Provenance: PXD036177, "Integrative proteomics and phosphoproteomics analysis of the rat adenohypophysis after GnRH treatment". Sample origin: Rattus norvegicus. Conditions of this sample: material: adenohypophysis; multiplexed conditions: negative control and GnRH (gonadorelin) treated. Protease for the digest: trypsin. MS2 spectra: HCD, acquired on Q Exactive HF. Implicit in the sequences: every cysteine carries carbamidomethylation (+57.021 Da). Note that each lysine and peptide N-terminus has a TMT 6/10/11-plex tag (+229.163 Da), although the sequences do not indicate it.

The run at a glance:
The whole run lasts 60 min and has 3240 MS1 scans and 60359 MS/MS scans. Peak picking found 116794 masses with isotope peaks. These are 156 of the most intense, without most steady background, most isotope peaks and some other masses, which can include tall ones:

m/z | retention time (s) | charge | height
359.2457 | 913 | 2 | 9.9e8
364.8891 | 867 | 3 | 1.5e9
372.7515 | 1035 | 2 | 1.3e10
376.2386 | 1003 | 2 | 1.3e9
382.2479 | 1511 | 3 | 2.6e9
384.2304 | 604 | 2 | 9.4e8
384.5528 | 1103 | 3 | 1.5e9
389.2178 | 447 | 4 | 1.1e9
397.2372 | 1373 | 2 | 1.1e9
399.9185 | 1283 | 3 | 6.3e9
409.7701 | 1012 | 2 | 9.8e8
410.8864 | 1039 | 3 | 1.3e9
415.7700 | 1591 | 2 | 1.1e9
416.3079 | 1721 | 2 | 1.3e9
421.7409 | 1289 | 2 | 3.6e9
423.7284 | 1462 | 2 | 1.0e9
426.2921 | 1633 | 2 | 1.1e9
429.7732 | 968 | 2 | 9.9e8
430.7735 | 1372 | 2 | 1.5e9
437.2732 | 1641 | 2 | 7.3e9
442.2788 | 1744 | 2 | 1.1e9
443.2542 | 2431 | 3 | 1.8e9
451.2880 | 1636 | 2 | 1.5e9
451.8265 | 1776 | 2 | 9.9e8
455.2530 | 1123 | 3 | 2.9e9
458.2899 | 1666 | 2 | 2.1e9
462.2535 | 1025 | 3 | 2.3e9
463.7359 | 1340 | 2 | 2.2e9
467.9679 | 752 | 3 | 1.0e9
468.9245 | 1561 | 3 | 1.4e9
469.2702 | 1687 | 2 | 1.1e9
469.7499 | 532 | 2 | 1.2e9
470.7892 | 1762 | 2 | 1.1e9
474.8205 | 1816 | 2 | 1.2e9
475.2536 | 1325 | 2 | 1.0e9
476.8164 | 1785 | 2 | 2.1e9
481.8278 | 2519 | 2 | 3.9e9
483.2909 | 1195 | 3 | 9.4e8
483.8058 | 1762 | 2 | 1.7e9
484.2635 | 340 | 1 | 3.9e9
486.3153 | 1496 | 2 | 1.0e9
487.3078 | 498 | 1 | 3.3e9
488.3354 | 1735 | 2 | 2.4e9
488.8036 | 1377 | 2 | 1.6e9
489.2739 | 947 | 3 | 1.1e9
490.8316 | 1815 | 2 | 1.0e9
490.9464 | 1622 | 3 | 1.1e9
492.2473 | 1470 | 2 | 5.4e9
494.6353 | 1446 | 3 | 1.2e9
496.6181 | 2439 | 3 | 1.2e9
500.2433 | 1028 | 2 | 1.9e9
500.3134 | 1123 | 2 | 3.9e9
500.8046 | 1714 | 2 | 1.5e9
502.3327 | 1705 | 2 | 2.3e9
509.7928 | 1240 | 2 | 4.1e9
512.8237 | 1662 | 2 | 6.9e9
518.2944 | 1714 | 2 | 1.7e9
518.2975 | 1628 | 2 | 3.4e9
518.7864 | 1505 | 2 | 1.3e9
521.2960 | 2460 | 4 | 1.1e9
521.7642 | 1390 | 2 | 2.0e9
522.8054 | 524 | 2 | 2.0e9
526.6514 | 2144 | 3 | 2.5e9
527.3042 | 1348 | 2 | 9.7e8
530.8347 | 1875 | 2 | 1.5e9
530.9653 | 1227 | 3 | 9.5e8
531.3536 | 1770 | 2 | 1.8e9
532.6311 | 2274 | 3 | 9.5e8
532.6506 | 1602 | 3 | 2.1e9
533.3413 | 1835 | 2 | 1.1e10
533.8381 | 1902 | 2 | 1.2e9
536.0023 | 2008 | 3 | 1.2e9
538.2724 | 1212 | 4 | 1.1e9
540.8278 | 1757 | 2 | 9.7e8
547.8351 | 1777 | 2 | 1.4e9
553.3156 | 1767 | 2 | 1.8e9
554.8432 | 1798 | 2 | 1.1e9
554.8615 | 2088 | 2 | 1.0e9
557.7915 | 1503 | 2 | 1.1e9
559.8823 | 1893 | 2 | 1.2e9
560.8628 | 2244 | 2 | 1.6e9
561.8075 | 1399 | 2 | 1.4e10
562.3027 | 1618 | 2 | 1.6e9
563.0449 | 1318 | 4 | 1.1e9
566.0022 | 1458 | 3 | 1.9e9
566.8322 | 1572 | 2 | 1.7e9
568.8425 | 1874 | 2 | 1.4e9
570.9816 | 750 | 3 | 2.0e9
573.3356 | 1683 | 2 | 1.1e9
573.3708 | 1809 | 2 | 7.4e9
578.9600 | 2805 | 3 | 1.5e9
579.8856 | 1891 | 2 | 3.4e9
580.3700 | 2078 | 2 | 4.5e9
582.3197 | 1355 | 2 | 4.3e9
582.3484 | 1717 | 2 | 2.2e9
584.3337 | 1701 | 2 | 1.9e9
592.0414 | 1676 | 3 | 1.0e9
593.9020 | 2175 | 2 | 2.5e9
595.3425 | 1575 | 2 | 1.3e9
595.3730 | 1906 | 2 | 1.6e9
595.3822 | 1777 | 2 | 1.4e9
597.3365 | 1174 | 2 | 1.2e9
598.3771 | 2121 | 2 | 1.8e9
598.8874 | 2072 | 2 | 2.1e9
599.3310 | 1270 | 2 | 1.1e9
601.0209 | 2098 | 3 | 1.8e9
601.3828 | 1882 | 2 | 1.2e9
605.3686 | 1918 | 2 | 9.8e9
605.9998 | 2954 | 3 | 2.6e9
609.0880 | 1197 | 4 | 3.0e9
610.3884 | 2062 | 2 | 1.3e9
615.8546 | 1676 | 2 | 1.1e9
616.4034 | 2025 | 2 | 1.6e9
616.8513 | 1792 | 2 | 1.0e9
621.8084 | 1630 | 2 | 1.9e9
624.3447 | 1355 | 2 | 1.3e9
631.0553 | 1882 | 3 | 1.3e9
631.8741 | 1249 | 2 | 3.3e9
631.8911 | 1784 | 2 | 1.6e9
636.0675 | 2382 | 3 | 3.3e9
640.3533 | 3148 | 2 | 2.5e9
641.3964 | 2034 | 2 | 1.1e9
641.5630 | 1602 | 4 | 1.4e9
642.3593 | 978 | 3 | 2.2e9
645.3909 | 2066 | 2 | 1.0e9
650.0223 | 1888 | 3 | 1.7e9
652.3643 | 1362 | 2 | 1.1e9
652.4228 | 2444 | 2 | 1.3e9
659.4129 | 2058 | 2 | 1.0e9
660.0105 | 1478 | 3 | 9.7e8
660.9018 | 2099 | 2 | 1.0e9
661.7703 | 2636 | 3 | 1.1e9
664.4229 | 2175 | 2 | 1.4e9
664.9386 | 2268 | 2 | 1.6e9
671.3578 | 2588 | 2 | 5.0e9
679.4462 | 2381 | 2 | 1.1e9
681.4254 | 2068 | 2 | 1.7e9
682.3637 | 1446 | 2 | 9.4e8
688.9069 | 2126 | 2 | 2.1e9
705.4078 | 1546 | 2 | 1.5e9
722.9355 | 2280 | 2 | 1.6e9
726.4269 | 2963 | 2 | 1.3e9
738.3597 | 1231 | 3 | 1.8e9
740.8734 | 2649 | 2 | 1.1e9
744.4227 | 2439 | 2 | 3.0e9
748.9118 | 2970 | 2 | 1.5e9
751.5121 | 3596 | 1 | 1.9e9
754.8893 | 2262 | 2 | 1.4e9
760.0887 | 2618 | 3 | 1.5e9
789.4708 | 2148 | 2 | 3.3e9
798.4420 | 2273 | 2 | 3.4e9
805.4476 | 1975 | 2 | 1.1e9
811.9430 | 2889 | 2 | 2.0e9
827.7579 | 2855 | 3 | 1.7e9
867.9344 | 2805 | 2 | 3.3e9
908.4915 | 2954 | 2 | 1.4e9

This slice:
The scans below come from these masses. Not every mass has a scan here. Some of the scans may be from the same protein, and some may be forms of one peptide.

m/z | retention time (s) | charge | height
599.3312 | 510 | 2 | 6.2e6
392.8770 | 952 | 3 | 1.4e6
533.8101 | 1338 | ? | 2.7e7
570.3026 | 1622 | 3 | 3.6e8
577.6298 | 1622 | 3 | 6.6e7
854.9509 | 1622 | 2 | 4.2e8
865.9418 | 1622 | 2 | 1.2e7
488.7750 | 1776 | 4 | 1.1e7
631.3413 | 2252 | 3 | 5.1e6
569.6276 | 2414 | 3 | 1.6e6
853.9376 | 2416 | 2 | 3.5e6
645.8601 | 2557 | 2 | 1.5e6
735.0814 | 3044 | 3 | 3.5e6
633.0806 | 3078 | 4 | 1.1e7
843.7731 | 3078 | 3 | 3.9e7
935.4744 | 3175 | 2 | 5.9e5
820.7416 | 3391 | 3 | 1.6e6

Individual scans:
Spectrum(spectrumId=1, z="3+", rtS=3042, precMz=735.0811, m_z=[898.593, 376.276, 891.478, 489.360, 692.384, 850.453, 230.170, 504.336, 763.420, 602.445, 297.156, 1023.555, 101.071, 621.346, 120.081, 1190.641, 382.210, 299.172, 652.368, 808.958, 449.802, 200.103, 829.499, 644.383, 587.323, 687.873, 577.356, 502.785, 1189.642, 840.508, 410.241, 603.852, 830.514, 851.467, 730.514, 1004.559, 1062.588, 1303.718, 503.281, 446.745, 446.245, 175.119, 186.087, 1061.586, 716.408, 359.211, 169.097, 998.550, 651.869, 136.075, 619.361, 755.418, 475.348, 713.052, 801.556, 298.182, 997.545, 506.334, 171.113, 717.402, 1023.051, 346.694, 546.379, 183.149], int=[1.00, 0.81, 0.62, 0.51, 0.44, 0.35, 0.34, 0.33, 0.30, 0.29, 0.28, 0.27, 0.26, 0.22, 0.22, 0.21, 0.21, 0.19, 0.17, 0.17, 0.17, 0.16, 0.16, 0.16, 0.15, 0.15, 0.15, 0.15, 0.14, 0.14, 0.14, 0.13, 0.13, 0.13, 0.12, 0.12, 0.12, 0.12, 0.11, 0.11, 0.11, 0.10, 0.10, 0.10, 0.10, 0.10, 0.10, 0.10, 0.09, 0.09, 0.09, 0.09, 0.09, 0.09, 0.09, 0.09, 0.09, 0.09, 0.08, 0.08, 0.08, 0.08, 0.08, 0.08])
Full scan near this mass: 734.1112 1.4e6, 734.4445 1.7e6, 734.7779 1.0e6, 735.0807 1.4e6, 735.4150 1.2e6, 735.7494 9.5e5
Fragment ions: y1 +K at 376.276, y2 +Q at 504.336, y3 +D at 619.361, y5 +PI at 829.499, y8++ +LLE(na) at 603.852, y12++ at 808.958, b1 +E at 359.211, b3 +VE at 587.323, b5 +PA at 755.418, b7 +LE at 997.545, y10-NH3++ at 716.408, immonium Q at 101.071, intact tag at 230.170, b7 isotope at 998.550
Candidates, best first: {"EVEPALELLEPIDQK and a sodium ion in place of a proton (+21.982 Da), position not fixed by the fragments": "90%"}

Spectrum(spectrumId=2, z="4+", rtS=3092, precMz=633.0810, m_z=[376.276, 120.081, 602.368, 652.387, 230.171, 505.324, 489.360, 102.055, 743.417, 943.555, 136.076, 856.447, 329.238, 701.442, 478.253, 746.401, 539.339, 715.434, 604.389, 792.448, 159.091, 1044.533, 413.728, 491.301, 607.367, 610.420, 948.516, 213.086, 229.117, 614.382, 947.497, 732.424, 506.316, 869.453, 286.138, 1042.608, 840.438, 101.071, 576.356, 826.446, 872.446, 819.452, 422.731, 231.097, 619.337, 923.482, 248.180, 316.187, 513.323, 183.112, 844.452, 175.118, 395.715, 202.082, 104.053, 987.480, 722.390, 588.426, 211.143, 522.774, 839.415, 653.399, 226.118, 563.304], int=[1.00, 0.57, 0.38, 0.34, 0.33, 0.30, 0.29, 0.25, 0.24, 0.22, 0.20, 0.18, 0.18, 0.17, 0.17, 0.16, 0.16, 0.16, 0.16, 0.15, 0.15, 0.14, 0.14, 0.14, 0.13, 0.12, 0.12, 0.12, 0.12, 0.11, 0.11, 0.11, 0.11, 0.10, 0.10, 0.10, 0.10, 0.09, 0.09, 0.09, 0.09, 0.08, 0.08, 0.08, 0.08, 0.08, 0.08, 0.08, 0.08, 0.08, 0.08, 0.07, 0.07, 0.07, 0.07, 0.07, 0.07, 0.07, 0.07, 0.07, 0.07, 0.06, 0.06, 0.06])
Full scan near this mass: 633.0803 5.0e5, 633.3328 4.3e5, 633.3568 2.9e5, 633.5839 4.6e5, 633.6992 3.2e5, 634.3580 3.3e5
Fragment ions: y1 +K at 376.276, y2 +E at 505.324, y3 +F at 652.387, y5 +GM(ox) at 856.447, y6 +M at 987.480, b1 +V at 329.238, b3 +PS at 513.323, b4 +T at 614.382, b5 +E at 743.417, b6 +T at 844.452, b8 +EA at 1044.533, y5-CH4SO at 792.448, y5-NH3 at 839.415, y6-CH4SO at 923.482, b6-H2O at 826.446, int PST at 286.138, immonium E at 102.055, immonium M at 104.053, immonium F at 120.081, intact tag at 230.171
Candidates, best first: {"VPSTETEALASNLMGM(ox)FEK": "90%", "VPSTETEALASNLM(ox)GMFEK": "10%"}

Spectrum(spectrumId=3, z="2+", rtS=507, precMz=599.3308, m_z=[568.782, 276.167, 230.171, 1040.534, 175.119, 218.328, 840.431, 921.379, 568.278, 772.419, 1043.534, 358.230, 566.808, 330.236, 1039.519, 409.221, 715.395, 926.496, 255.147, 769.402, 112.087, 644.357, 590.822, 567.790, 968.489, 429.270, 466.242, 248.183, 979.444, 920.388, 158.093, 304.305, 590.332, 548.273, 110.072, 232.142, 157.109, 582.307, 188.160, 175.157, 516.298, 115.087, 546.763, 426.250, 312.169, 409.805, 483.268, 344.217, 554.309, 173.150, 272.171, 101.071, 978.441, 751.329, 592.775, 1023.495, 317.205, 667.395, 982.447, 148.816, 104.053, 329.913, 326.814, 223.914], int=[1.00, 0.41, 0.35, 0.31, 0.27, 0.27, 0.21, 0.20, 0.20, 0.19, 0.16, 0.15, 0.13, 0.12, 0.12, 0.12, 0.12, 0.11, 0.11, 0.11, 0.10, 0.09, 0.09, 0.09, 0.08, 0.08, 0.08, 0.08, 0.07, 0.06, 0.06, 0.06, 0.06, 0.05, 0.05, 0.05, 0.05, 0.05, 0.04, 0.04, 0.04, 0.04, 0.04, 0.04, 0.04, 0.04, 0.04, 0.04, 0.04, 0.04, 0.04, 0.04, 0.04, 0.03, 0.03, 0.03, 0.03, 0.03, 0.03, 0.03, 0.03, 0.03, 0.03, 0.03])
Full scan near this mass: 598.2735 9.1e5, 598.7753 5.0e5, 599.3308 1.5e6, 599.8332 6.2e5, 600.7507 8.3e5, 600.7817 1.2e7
Fragment ions: y1 +R at 175.119, y2 +P at 272.171, y4 +PG at 426.250, y5 +G at 483.268, y6 +A at 554.309, y8 +SQ at 769.402, y9 +A at 840.431, b1 +Q at 358.230, b2 +A at 429.270, b3 +S at 516.298, b4 +Q at 644.357, b5 +A at 715.395, b6 +G at 772.419, b8 +PG at 926.496, y1-H2O at 157.109, y1-NH3 at 158.093, y2-NH3 at 255.147, y3-NH3 at 312.169, y4-NH3 at 409.221, y5-NH3 at 466.242, a1 at 330.236, prec-H2O++ at 590.332, prec-NH3++ at 590.822, immonium Q at 101.071, immonium R-NH3 at 112.087, intact tag at 230.171
Candidates, best first: {"QASQAGPGPR": "99%"}

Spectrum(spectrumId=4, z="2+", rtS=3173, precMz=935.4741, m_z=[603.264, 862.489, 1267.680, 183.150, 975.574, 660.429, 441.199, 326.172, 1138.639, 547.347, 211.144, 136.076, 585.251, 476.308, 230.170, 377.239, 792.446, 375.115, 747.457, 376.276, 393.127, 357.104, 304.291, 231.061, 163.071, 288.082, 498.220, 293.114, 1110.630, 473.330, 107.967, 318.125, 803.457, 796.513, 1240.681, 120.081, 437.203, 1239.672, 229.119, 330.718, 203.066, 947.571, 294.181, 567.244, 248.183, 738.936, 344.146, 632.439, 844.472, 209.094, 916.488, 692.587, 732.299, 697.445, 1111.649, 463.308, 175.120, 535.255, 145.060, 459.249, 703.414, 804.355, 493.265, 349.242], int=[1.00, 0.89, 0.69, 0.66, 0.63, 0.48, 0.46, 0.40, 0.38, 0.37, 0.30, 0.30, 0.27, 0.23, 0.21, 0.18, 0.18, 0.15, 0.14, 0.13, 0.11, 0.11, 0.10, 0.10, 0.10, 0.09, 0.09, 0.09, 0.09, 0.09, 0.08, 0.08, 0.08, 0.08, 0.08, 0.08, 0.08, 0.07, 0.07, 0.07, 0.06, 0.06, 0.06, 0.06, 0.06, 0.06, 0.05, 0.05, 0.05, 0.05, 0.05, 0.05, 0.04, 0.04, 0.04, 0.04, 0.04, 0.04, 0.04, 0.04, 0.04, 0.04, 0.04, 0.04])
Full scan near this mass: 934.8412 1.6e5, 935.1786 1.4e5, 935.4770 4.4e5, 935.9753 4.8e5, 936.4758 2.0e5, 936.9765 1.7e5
Fragment ions: y2 +GS at 163.071, y4 +DD at 393.127, y6 +PI at 603.264, y7 +E at 732.299, b1 +F at 377.239, b2 +V at 476.308, b3 +A at 547.347, b4 +I at 660.429, b5 +S at 747.457, b6 +D at 862.489, b7 +L at 975.574, b8 +Y at 1138.639, b9 +E at 1267.680, y2-H2O at 145.060, y4-H2O at 375.115, y6-H2O at 585.251, b6-H2O at 844.472, a1 at 349.242, a4 at 632.439, int PI-CO at 183.150, int SD at 203.066, int PI at 211.144, int DL at 229.119, int DD at 231.061, int DDG at 288.082, int YE at 293.114, int PID at 326.172, int IDD at 344.146, int PIDD at 441.199, int PIDDG at 498.220, immonium F at 120.081, immonium Y at 136.076, intact tag at 230.170
Candidates, best first: {"FVAISDLYEPIDDGS": "99%"}

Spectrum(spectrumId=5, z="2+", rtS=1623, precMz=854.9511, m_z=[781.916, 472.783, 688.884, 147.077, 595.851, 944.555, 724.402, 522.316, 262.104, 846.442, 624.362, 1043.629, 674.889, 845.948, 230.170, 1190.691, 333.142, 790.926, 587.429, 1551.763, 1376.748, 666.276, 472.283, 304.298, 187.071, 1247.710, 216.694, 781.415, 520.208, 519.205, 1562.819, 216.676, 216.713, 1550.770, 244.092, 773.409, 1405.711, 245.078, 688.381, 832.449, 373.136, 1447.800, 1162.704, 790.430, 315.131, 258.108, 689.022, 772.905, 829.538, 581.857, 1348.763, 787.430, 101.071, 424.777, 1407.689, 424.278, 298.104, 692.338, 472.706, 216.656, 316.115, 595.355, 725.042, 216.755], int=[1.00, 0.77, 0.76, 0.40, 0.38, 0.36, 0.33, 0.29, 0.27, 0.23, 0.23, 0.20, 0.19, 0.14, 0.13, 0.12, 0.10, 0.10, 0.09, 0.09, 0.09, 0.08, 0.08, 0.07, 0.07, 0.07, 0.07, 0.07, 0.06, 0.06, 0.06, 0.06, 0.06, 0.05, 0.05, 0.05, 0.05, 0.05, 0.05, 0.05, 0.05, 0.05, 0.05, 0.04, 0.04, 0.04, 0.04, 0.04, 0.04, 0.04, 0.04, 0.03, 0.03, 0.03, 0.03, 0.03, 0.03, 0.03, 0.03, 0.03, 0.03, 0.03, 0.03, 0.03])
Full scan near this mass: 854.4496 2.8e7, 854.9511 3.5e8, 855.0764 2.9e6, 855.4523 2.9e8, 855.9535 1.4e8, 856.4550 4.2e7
Fragment ions: y1 +Q at 147.077, y2 +D at 262.104, y3 +A at 333.142, y5 +GE at 519.205, y6 +F at 666.276, b1 +K at 587.429, b3 +QN at 829.538, b4 +D at 944.555, b5 +V at 1043.629, b5++ at 522.316, b6 +F at 1190.691, b6++ at 595.851, b7 +G at 1247.710, b7++ at 624.362, b8 +E at 1376.748, b8++ at 688.884, b9 +A at 1447.800, b9++ at 724.402, b10 +D at 1562.819, b10++ at 781.916, y2-H2O at 244.092, y2-NH3 at 245.078, y3-H2O at 315.131, y3-NH3 at 316.115, b10-H2O++ at 772.905, b10-NH3++ at 773.409, a6 at 1162.704, a8 at 1348.763, prec-H2O++ at 845.948, prec-NH3++ at 846.442, int GE at 187.071, int GEA at 258.108, int GEAD at 373.136, immonium Q at 101.071, intact tag at 230.170
Candidates, best first: {"KQNDVFGEADQ": "99%"}

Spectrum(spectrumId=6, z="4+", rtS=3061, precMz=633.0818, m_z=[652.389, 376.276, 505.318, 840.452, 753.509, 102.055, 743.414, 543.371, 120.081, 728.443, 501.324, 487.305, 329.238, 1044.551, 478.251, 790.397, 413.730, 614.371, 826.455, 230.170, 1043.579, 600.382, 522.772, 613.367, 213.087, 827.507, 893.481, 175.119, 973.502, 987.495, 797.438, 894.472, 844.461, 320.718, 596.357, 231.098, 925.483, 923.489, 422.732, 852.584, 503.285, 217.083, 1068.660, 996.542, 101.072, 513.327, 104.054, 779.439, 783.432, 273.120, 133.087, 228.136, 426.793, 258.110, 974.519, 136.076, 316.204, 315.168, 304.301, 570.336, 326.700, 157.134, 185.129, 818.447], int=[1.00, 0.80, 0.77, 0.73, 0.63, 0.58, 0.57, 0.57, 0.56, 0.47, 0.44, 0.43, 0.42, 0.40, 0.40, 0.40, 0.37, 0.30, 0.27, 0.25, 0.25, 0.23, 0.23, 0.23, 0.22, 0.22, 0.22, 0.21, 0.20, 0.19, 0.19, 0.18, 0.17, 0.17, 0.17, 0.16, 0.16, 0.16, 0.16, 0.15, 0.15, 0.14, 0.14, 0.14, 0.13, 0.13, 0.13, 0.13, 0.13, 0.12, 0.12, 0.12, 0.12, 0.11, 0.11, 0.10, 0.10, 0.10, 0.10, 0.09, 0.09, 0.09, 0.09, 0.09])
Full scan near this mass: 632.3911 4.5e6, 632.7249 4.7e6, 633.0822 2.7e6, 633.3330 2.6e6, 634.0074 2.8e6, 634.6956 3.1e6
The same precursor as scan 2. A modification may sit on another residue here, which would move the fragments between the two sites. Shared peaks include scan 2's b4, b5, b6, b8, y1, y2, y3 and y6.
Fragment ions: y1 +K at 376.276, y2 +E at 505.318, y3 +F at 652.389, y3++ at 326.700, y4 +M at 783.432, y5 +G at 840.452, y6 +M(ox) at 987.495, b1 +V at 329.238, b3 +PS at 513.327, b4 +T at 614.371, b5 +E at 743.414, b6 +T at 844.461, b7 +E at 973.502, b8 +A at 1044.551, y2-H2O at 487.305, y6-CH4SO at 923.489, b4-H2O at 596.357, b6-H2O at 826.455, int AL-CO at 157.134, int AL at 185.129, int TE-H2O at 213.087, int NL at 228.136, int TE at 231.098, int ASN at 273.120, int SNL at 315.168, immonium E at 102.055, immonium M at 104.054, immonium F at 120.081, intact tag at 230.170
Candidates, best first: {"VPSTETEALASNLM(ox)GMFEK": "99%"}
Likely interfering peptide: ITVPLVSEVQIAQLR (3+), giving y1 at 175.119, b3 at 543.371, y5 at 600.382, y6 at 728.443, b5 at 753.509, y7 at 827.507

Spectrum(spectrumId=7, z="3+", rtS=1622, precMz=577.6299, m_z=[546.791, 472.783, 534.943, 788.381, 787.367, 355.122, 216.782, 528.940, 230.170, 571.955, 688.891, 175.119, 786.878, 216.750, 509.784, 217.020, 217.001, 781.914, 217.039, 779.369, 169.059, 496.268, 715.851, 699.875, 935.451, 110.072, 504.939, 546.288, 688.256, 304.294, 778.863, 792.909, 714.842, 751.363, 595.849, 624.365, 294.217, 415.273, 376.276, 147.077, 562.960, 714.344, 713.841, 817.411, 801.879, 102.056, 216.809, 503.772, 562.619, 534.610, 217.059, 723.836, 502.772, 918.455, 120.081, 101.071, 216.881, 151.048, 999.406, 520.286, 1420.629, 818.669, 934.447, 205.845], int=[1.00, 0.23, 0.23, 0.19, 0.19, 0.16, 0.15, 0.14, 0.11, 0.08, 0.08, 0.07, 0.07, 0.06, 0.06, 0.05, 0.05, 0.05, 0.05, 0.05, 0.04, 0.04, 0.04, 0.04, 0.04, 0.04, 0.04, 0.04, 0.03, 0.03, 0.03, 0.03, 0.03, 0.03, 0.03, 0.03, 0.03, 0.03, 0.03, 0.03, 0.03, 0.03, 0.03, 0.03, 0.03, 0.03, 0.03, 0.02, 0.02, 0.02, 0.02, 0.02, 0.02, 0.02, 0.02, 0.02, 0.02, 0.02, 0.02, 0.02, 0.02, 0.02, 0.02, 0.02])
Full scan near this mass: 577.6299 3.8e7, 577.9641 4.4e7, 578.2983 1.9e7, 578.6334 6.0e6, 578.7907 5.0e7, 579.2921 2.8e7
Compared with scan 5, the neutral mass is about 21.98 Da heavier. Recurring here: that scan's b6++, b7++, b8++ and y1. Shifted by that mass, divided by the ion's charge: that scan's b10++ to 792.909, y3 to 355.122, y6 to 688.256.
Fragment ions: y1 +Q at 147.077, y3 +AD(na) at 355.122, y6 +FGE at 688.256, b1++ +K at 294.217, b3++ +QN at 415.273, b4++ +D at 472.783, b6++ +VF at 595.849, b7++ +G at 624.365, b8++ +E at 688.891, b10++ +AD(na) at 792.909, prec-NH3+++ at 571.955, immonium Q at 101.071, immonium E at 102.056, immonium F at 120.081, intact tag at 230.170
Candidates, best first: {"KQNDVFGEADQ, carrying a sodium ion in place of a proton (+21.982 Da) at an undetermined site": "90%"}

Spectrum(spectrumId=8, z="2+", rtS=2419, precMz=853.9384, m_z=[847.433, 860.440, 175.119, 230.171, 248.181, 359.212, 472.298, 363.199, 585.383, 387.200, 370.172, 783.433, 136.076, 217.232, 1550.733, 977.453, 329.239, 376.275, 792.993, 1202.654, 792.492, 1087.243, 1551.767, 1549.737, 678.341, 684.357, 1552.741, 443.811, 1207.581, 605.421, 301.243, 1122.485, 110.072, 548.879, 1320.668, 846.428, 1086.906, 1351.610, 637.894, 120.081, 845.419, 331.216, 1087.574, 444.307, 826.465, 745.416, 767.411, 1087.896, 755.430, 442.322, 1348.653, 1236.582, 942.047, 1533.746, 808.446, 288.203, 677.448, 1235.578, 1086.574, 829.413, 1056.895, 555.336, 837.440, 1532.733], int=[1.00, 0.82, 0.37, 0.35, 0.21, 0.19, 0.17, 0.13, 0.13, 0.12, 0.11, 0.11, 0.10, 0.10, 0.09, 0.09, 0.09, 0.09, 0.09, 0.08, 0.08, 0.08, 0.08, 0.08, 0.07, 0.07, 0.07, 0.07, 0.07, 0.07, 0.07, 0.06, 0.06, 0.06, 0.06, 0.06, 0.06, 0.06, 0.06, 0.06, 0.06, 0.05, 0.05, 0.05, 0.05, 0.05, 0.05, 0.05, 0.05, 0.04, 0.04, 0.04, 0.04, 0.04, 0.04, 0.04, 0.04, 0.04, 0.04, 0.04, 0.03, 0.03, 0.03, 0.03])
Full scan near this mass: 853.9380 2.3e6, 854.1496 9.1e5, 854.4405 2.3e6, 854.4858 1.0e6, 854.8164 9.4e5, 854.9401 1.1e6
Fragment ions: y1 +R at 175.119, y3 +PD at 387.200, y7 at 847.433, y9 +CD at 1122.485, y10 +I at 1235.578, y11 +L at 1348.653, b1 +Q(deam) at 359.212, b2 +L at 472.298, b3 +I at 585.383, b4 +C at 745.416, b5 +D at 860.440, b8 +PSY at 1207.581, b9 +I at 1320.668, b11 +PD at 1532.733, y3-NH3 at 370.172, y7-H2O at 829.413, a1 at 331.216, a2 at 444.307, prec-NH3++ at 845.419, immonium Y at 136.076, intact tag at 230.171, y10 isotope at 1236.582, b11 isotope at 1533.746
Candidates, best first: {"Q(deam)LICDPSYIPDR": "99%"}

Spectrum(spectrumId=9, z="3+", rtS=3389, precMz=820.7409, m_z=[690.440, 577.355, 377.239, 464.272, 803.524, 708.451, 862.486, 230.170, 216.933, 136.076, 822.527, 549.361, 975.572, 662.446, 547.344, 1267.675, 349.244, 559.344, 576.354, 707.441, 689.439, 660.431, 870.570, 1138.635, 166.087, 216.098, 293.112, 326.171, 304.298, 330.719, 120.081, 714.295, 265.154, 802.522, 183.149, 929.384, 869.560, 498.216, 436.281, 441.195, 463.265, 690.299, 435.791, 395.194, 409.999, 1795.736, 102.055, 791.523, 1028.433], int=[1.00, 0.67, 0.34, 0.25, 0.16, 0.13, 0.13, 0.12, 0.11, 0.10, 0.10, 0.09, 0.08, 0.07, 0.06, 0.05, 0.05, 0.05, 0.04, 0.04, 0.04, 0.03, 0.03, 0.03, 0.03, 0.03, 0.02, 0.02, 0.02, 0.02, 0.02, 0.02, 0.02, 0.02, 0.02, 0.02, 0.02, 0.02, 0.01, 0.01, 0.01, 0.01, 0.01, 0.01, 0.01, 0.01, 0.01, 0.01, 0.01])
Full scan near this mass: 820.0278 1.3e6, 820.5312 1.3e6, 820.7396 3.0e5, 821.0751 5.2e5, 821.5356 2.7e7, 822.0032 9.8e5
Relative to scan 4, this peptide measures about 590.27 Da heavier. Shared peaks include that scan's b1, b3, b4, b6, b7, b8 and b9.
Fragment ions: y1 +F at 166.087, y2 +V at 265.154, b1 +F at 377.239, b3 +VA at 547.344, b4 +I at 660.431, b6 +SD at 862.486, b7 +L at 975.572, b8 +Y at 1138.635, b9 +E at 1267.675, a1 at 349.244, int PID at 326.171, int PIDD at 441.195, int PIDDG at 498.216, immonium E at 102.055, immonium F at 120.081, immonium Y at 136.076, intact tag at 230.170
Candidates, best first: {"FVAISDLYEPIDDGSESQVF": "90%"}

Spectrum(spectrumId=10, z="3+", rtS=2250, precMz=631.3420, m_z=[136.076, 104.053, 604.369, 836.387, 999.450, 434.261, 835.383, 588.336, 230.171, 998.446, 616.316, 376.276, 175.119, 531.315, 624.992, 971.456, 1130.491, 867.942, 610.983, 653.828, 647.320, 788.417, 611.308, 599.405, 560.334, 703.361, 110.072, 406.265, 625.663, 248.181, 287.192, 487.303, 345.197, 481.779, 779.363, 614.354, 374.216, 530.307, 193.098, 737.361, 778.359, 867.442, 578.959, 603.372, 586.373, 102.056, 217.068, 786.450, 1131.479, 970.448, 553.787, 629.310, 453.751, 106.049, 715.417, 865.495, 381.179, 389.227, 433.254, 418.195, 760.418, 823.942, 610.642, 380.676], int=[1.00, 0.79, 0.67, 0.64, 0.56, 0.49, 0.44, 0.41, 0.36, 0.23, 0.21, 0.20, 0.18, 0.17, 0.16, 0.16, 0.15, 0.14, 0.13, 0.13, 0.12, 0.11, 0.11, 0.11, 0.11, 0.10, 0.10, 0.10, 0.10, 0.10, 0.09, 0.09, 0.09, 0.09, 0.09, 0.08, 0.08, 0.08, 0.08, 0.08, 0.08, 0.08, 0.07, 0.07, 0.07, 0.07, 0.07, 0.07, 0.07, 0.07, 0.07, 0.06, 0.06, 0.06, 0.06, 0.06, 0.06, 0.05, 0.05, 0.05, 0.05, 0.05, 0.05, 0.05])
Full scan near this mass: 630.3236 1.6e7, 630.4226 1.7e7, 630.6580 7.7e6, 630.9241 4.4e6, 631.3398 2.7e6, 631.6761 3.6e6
Fragment ions: y1 +R at 175.119, y4 +GAA at 374.216, y5 +L at 487.303, y6 +V at 586.373, y7 +E at 715.417, y8 +A at 786.450, b4++ at 389.227, b5++ +E at 453.751, b7++ +AE at 553.787, b9++ +AE at 653.828, b10++ +V at 703.361, b12++ +LG at 788.417, b13++ +A at 823.942, b4-NH3 at 760.418, prec-NH3+++ at 625.663, immonium E at 102.056, immonium Y at 136.076, intact tag at 230.171
Candidates, best first: {"YLRDEAEAEVLGAAR": "99%"}

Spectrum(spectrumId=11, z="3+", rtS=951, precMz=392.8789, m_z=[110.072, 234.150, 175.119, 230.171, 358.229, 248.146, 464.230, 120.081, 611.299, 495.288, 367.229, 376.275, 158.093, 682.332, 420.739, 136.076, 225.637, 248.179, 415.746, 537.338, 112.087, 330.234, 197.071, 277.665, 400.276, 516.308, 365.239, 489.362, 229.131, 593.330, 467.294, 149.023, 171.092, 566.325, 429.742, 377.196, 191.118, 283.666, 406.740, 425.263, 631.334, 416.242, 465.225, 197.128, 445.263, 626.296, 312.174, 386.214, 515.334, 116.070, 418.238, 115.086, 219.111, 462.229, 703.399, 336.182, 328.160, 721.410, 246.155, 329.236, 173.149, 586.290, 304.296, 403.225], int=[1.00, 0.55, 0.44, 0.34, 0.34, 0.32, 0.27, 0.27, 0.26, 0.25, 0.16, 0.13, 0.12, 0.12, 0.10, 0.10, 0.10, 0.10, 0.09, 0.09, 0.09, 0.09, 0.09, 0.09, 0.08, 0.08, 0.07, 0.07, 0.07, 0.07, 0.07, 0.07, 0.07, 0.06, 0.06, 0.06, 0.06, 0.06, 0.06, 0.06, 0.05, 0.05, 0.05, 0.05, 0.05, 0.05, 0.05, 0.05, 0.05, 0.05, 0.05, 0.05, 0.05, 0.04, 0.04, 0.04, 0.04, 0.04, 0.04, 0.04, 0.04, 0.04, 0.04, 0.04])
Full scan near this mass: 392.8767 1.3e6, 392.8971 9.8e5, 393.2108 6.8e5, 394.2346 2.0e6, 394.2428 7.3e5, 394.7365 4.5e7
Fragment ions: y1 +R at 175.119, y2 +A at 246.155, y3 +M at 377.196, y4 +S at 464.230, y5 +F at 611.299, y6 +A at 682.332, b1 +Q at 358.229, b2 +H at 495.288, b2++ at 248.146, b3 +A at 566.325, b3++ at 283.666, y1-NH3 at 158.093, y2-NH3 at 229.131, a1 at 330.234, a2 at 467.294, int AF-CO at 191.118, int AF at 219.111, immonium H at 110.072, immonium R-NH3 at 112.087, immonium F at 120.081, intact tag at 230.171
Candidates, best first: {"QHAFSMAR": "99%"}

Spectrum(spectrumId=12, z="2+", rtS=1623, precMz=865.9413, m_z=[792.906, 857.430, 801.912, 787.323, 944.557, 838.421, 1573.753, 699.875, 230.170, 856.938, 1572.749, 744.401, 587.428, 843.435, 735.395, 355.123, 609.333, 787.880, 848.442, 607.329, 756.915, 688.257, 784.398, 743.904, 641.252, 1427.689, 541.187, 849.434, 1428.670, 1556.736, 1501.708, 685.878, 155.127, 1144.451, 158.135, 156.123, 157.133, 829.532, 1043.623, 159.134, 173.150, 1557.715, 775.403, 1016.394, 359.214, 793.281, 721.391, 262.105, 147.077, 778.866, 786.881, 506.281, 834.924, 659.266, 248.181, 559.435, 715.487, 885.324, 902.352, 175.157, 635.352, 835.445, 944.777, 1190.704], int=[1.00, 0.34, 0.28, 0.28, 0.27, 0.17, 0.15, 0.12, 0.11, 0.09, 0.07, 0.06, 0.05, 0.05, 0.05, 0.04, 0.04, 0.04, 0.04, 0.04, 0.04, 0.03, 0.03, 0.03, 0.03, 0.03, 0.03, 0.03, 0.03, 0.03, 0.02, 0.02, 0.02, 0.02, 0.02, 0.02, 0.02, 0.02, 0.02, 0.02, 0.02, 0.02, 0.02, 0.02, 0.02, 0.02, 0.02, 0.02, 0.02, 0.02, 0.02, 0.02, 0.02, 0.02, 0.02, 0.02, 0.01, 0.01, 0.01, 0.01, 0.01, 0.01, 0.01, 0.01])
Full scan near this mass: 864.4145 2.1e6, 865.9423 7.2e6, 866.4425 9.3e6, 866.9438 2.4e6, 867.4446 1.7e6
Same neutral mass as scan 7, in a different charge state and at about the same time. A modification may sit on another residue here, which would move the fragments between the two sites. The peaks in common include that scan's b10++, y1 and y6.
Fragment ions: y1 +Q at 147.077, y2 +D at 262.105, y5 +GE(na)A at 541.187, y6 +F at 688.257, y7 +V at 787.323, y8 +D at 902.352, y9 +N at 1016.394, y10 +Q at 1144.451, b1 +K at 587.428, b2 +Q at 715.487, b3 +N at 829.532, b4 +D at 944.557, b5 +V at 1043.623, b6 +F at 1190.704, b8++ +GE(na) at 699.875, b9++ +A at 735.395, b10++ +D at 792.906, y8-NH3 at 885.324, b10-NH3++ at 784.398, a1 at 559.435, prec-H2O++ at 856.938, prec-NH3++ at 857.430, intact tag at 230.170
Candidates, best first: {"KQNDVFGEADQ plus a sodium ion in place of a proton (+21.982 Da), site not determined": "90%"}

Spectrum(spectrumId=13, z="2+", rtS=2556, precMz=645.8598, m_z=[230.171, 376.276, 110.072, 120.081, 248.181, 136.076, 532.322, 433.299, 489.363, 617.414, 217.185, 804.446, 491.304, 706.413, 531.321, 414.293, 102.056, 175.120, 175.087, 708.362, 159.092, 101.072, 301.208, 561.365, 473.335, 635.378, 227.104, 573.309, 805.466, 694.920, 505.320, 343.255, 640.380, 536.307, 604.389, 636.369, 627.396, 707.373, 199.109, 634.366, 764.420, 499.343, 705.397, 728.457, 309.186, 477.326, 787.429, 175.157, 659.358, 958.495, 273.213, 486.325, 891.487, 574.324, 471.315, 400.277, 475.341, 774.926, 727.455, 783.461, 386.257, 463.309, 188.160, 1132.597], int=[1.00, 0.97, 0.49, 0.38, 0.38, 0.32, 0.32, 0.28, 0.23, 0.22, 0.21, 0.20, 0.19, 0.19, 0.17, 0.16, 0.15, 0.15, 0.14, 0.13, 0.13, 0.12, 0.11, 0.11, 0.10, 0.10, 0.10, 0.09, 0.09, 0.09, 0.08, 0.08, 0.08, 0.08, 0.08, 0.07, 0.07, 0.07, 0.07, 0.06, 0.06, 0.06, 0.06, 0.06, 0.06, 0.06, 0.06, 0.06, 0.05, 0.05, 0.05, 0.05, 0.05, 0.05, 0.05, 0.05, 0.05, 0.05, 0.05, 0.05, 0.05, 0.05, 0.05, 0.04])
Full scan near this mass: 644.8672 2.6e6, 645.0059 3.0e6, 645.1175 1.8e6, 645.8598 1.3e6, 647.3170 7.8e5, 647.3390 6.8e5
Fragment ions: nothing assigned
Candidates, best first: unidentified

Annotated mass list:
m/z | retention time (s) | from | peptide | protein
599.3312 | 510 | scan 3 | QASQAGPGPR | Syn1
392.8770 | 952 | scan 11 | QHAFSMAR | Syn1
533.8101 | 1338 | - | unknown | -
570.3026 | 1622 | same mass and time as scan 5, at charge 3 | KQNDVFGEADQ | Gdi1
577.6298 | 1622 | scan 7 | KQNDVFGEADQ with a sodium ion in place of a proton (+21.982 Da) (unlocalised) | Gdi1
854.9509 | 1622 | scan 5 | KQNDVFGEADQ | Gdi1
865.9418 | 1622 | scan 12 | KQNDVFGEADQ, carrying a sodium ion in place of a proton (+21.982 Da) at an undetermined site | Gdi1
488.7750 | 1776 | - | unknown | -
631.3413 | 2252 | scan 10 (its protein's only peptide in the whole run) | YLRDEAEAEVLGAAR | Dhrsx (rests on one peptide)
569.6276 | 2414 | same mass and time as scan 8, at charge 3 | Q(deam)LICDPSYIPDR | Gdi1
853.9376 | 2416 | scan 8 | Q(deam)LICDPSYIPDR | Gdi1
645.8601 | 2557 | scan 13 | unknown | -
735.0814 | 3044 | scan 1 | EVEPALELLEPIDQK, carrying a sodium ion in place of a proton (+21.982 Da) at an undetermined site | Gdi1
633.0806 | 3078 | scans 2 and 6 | VPSTETEALASNLM(ox)GMFEK | Gdi1
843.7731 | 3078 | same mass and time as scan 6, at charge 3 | VPSTETEALASNLM(ox)GMFEK | Gdi1
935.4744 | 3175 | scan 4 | FVAISDLYEPIDDGS | Gdi1
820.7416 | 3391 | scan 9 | FVAISDLYEPIDDGSESQVF | Gdi1

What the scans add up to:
- Scans 1, 2, 4, 5, 6, 7, 8, 9 and 12: 6 peptides of Rab GDP dissociation inhibitor alpha (Gdi1, P50398). These scans cover residues 119-137, 279-290, 365-399 and 437-447 of its 447 residues.
- Scans 3 and 11: 2 peptides of Synapsin-1 (Syn1, P09951). These scans cover residues 187-194 and 601-610 of its 704 residues.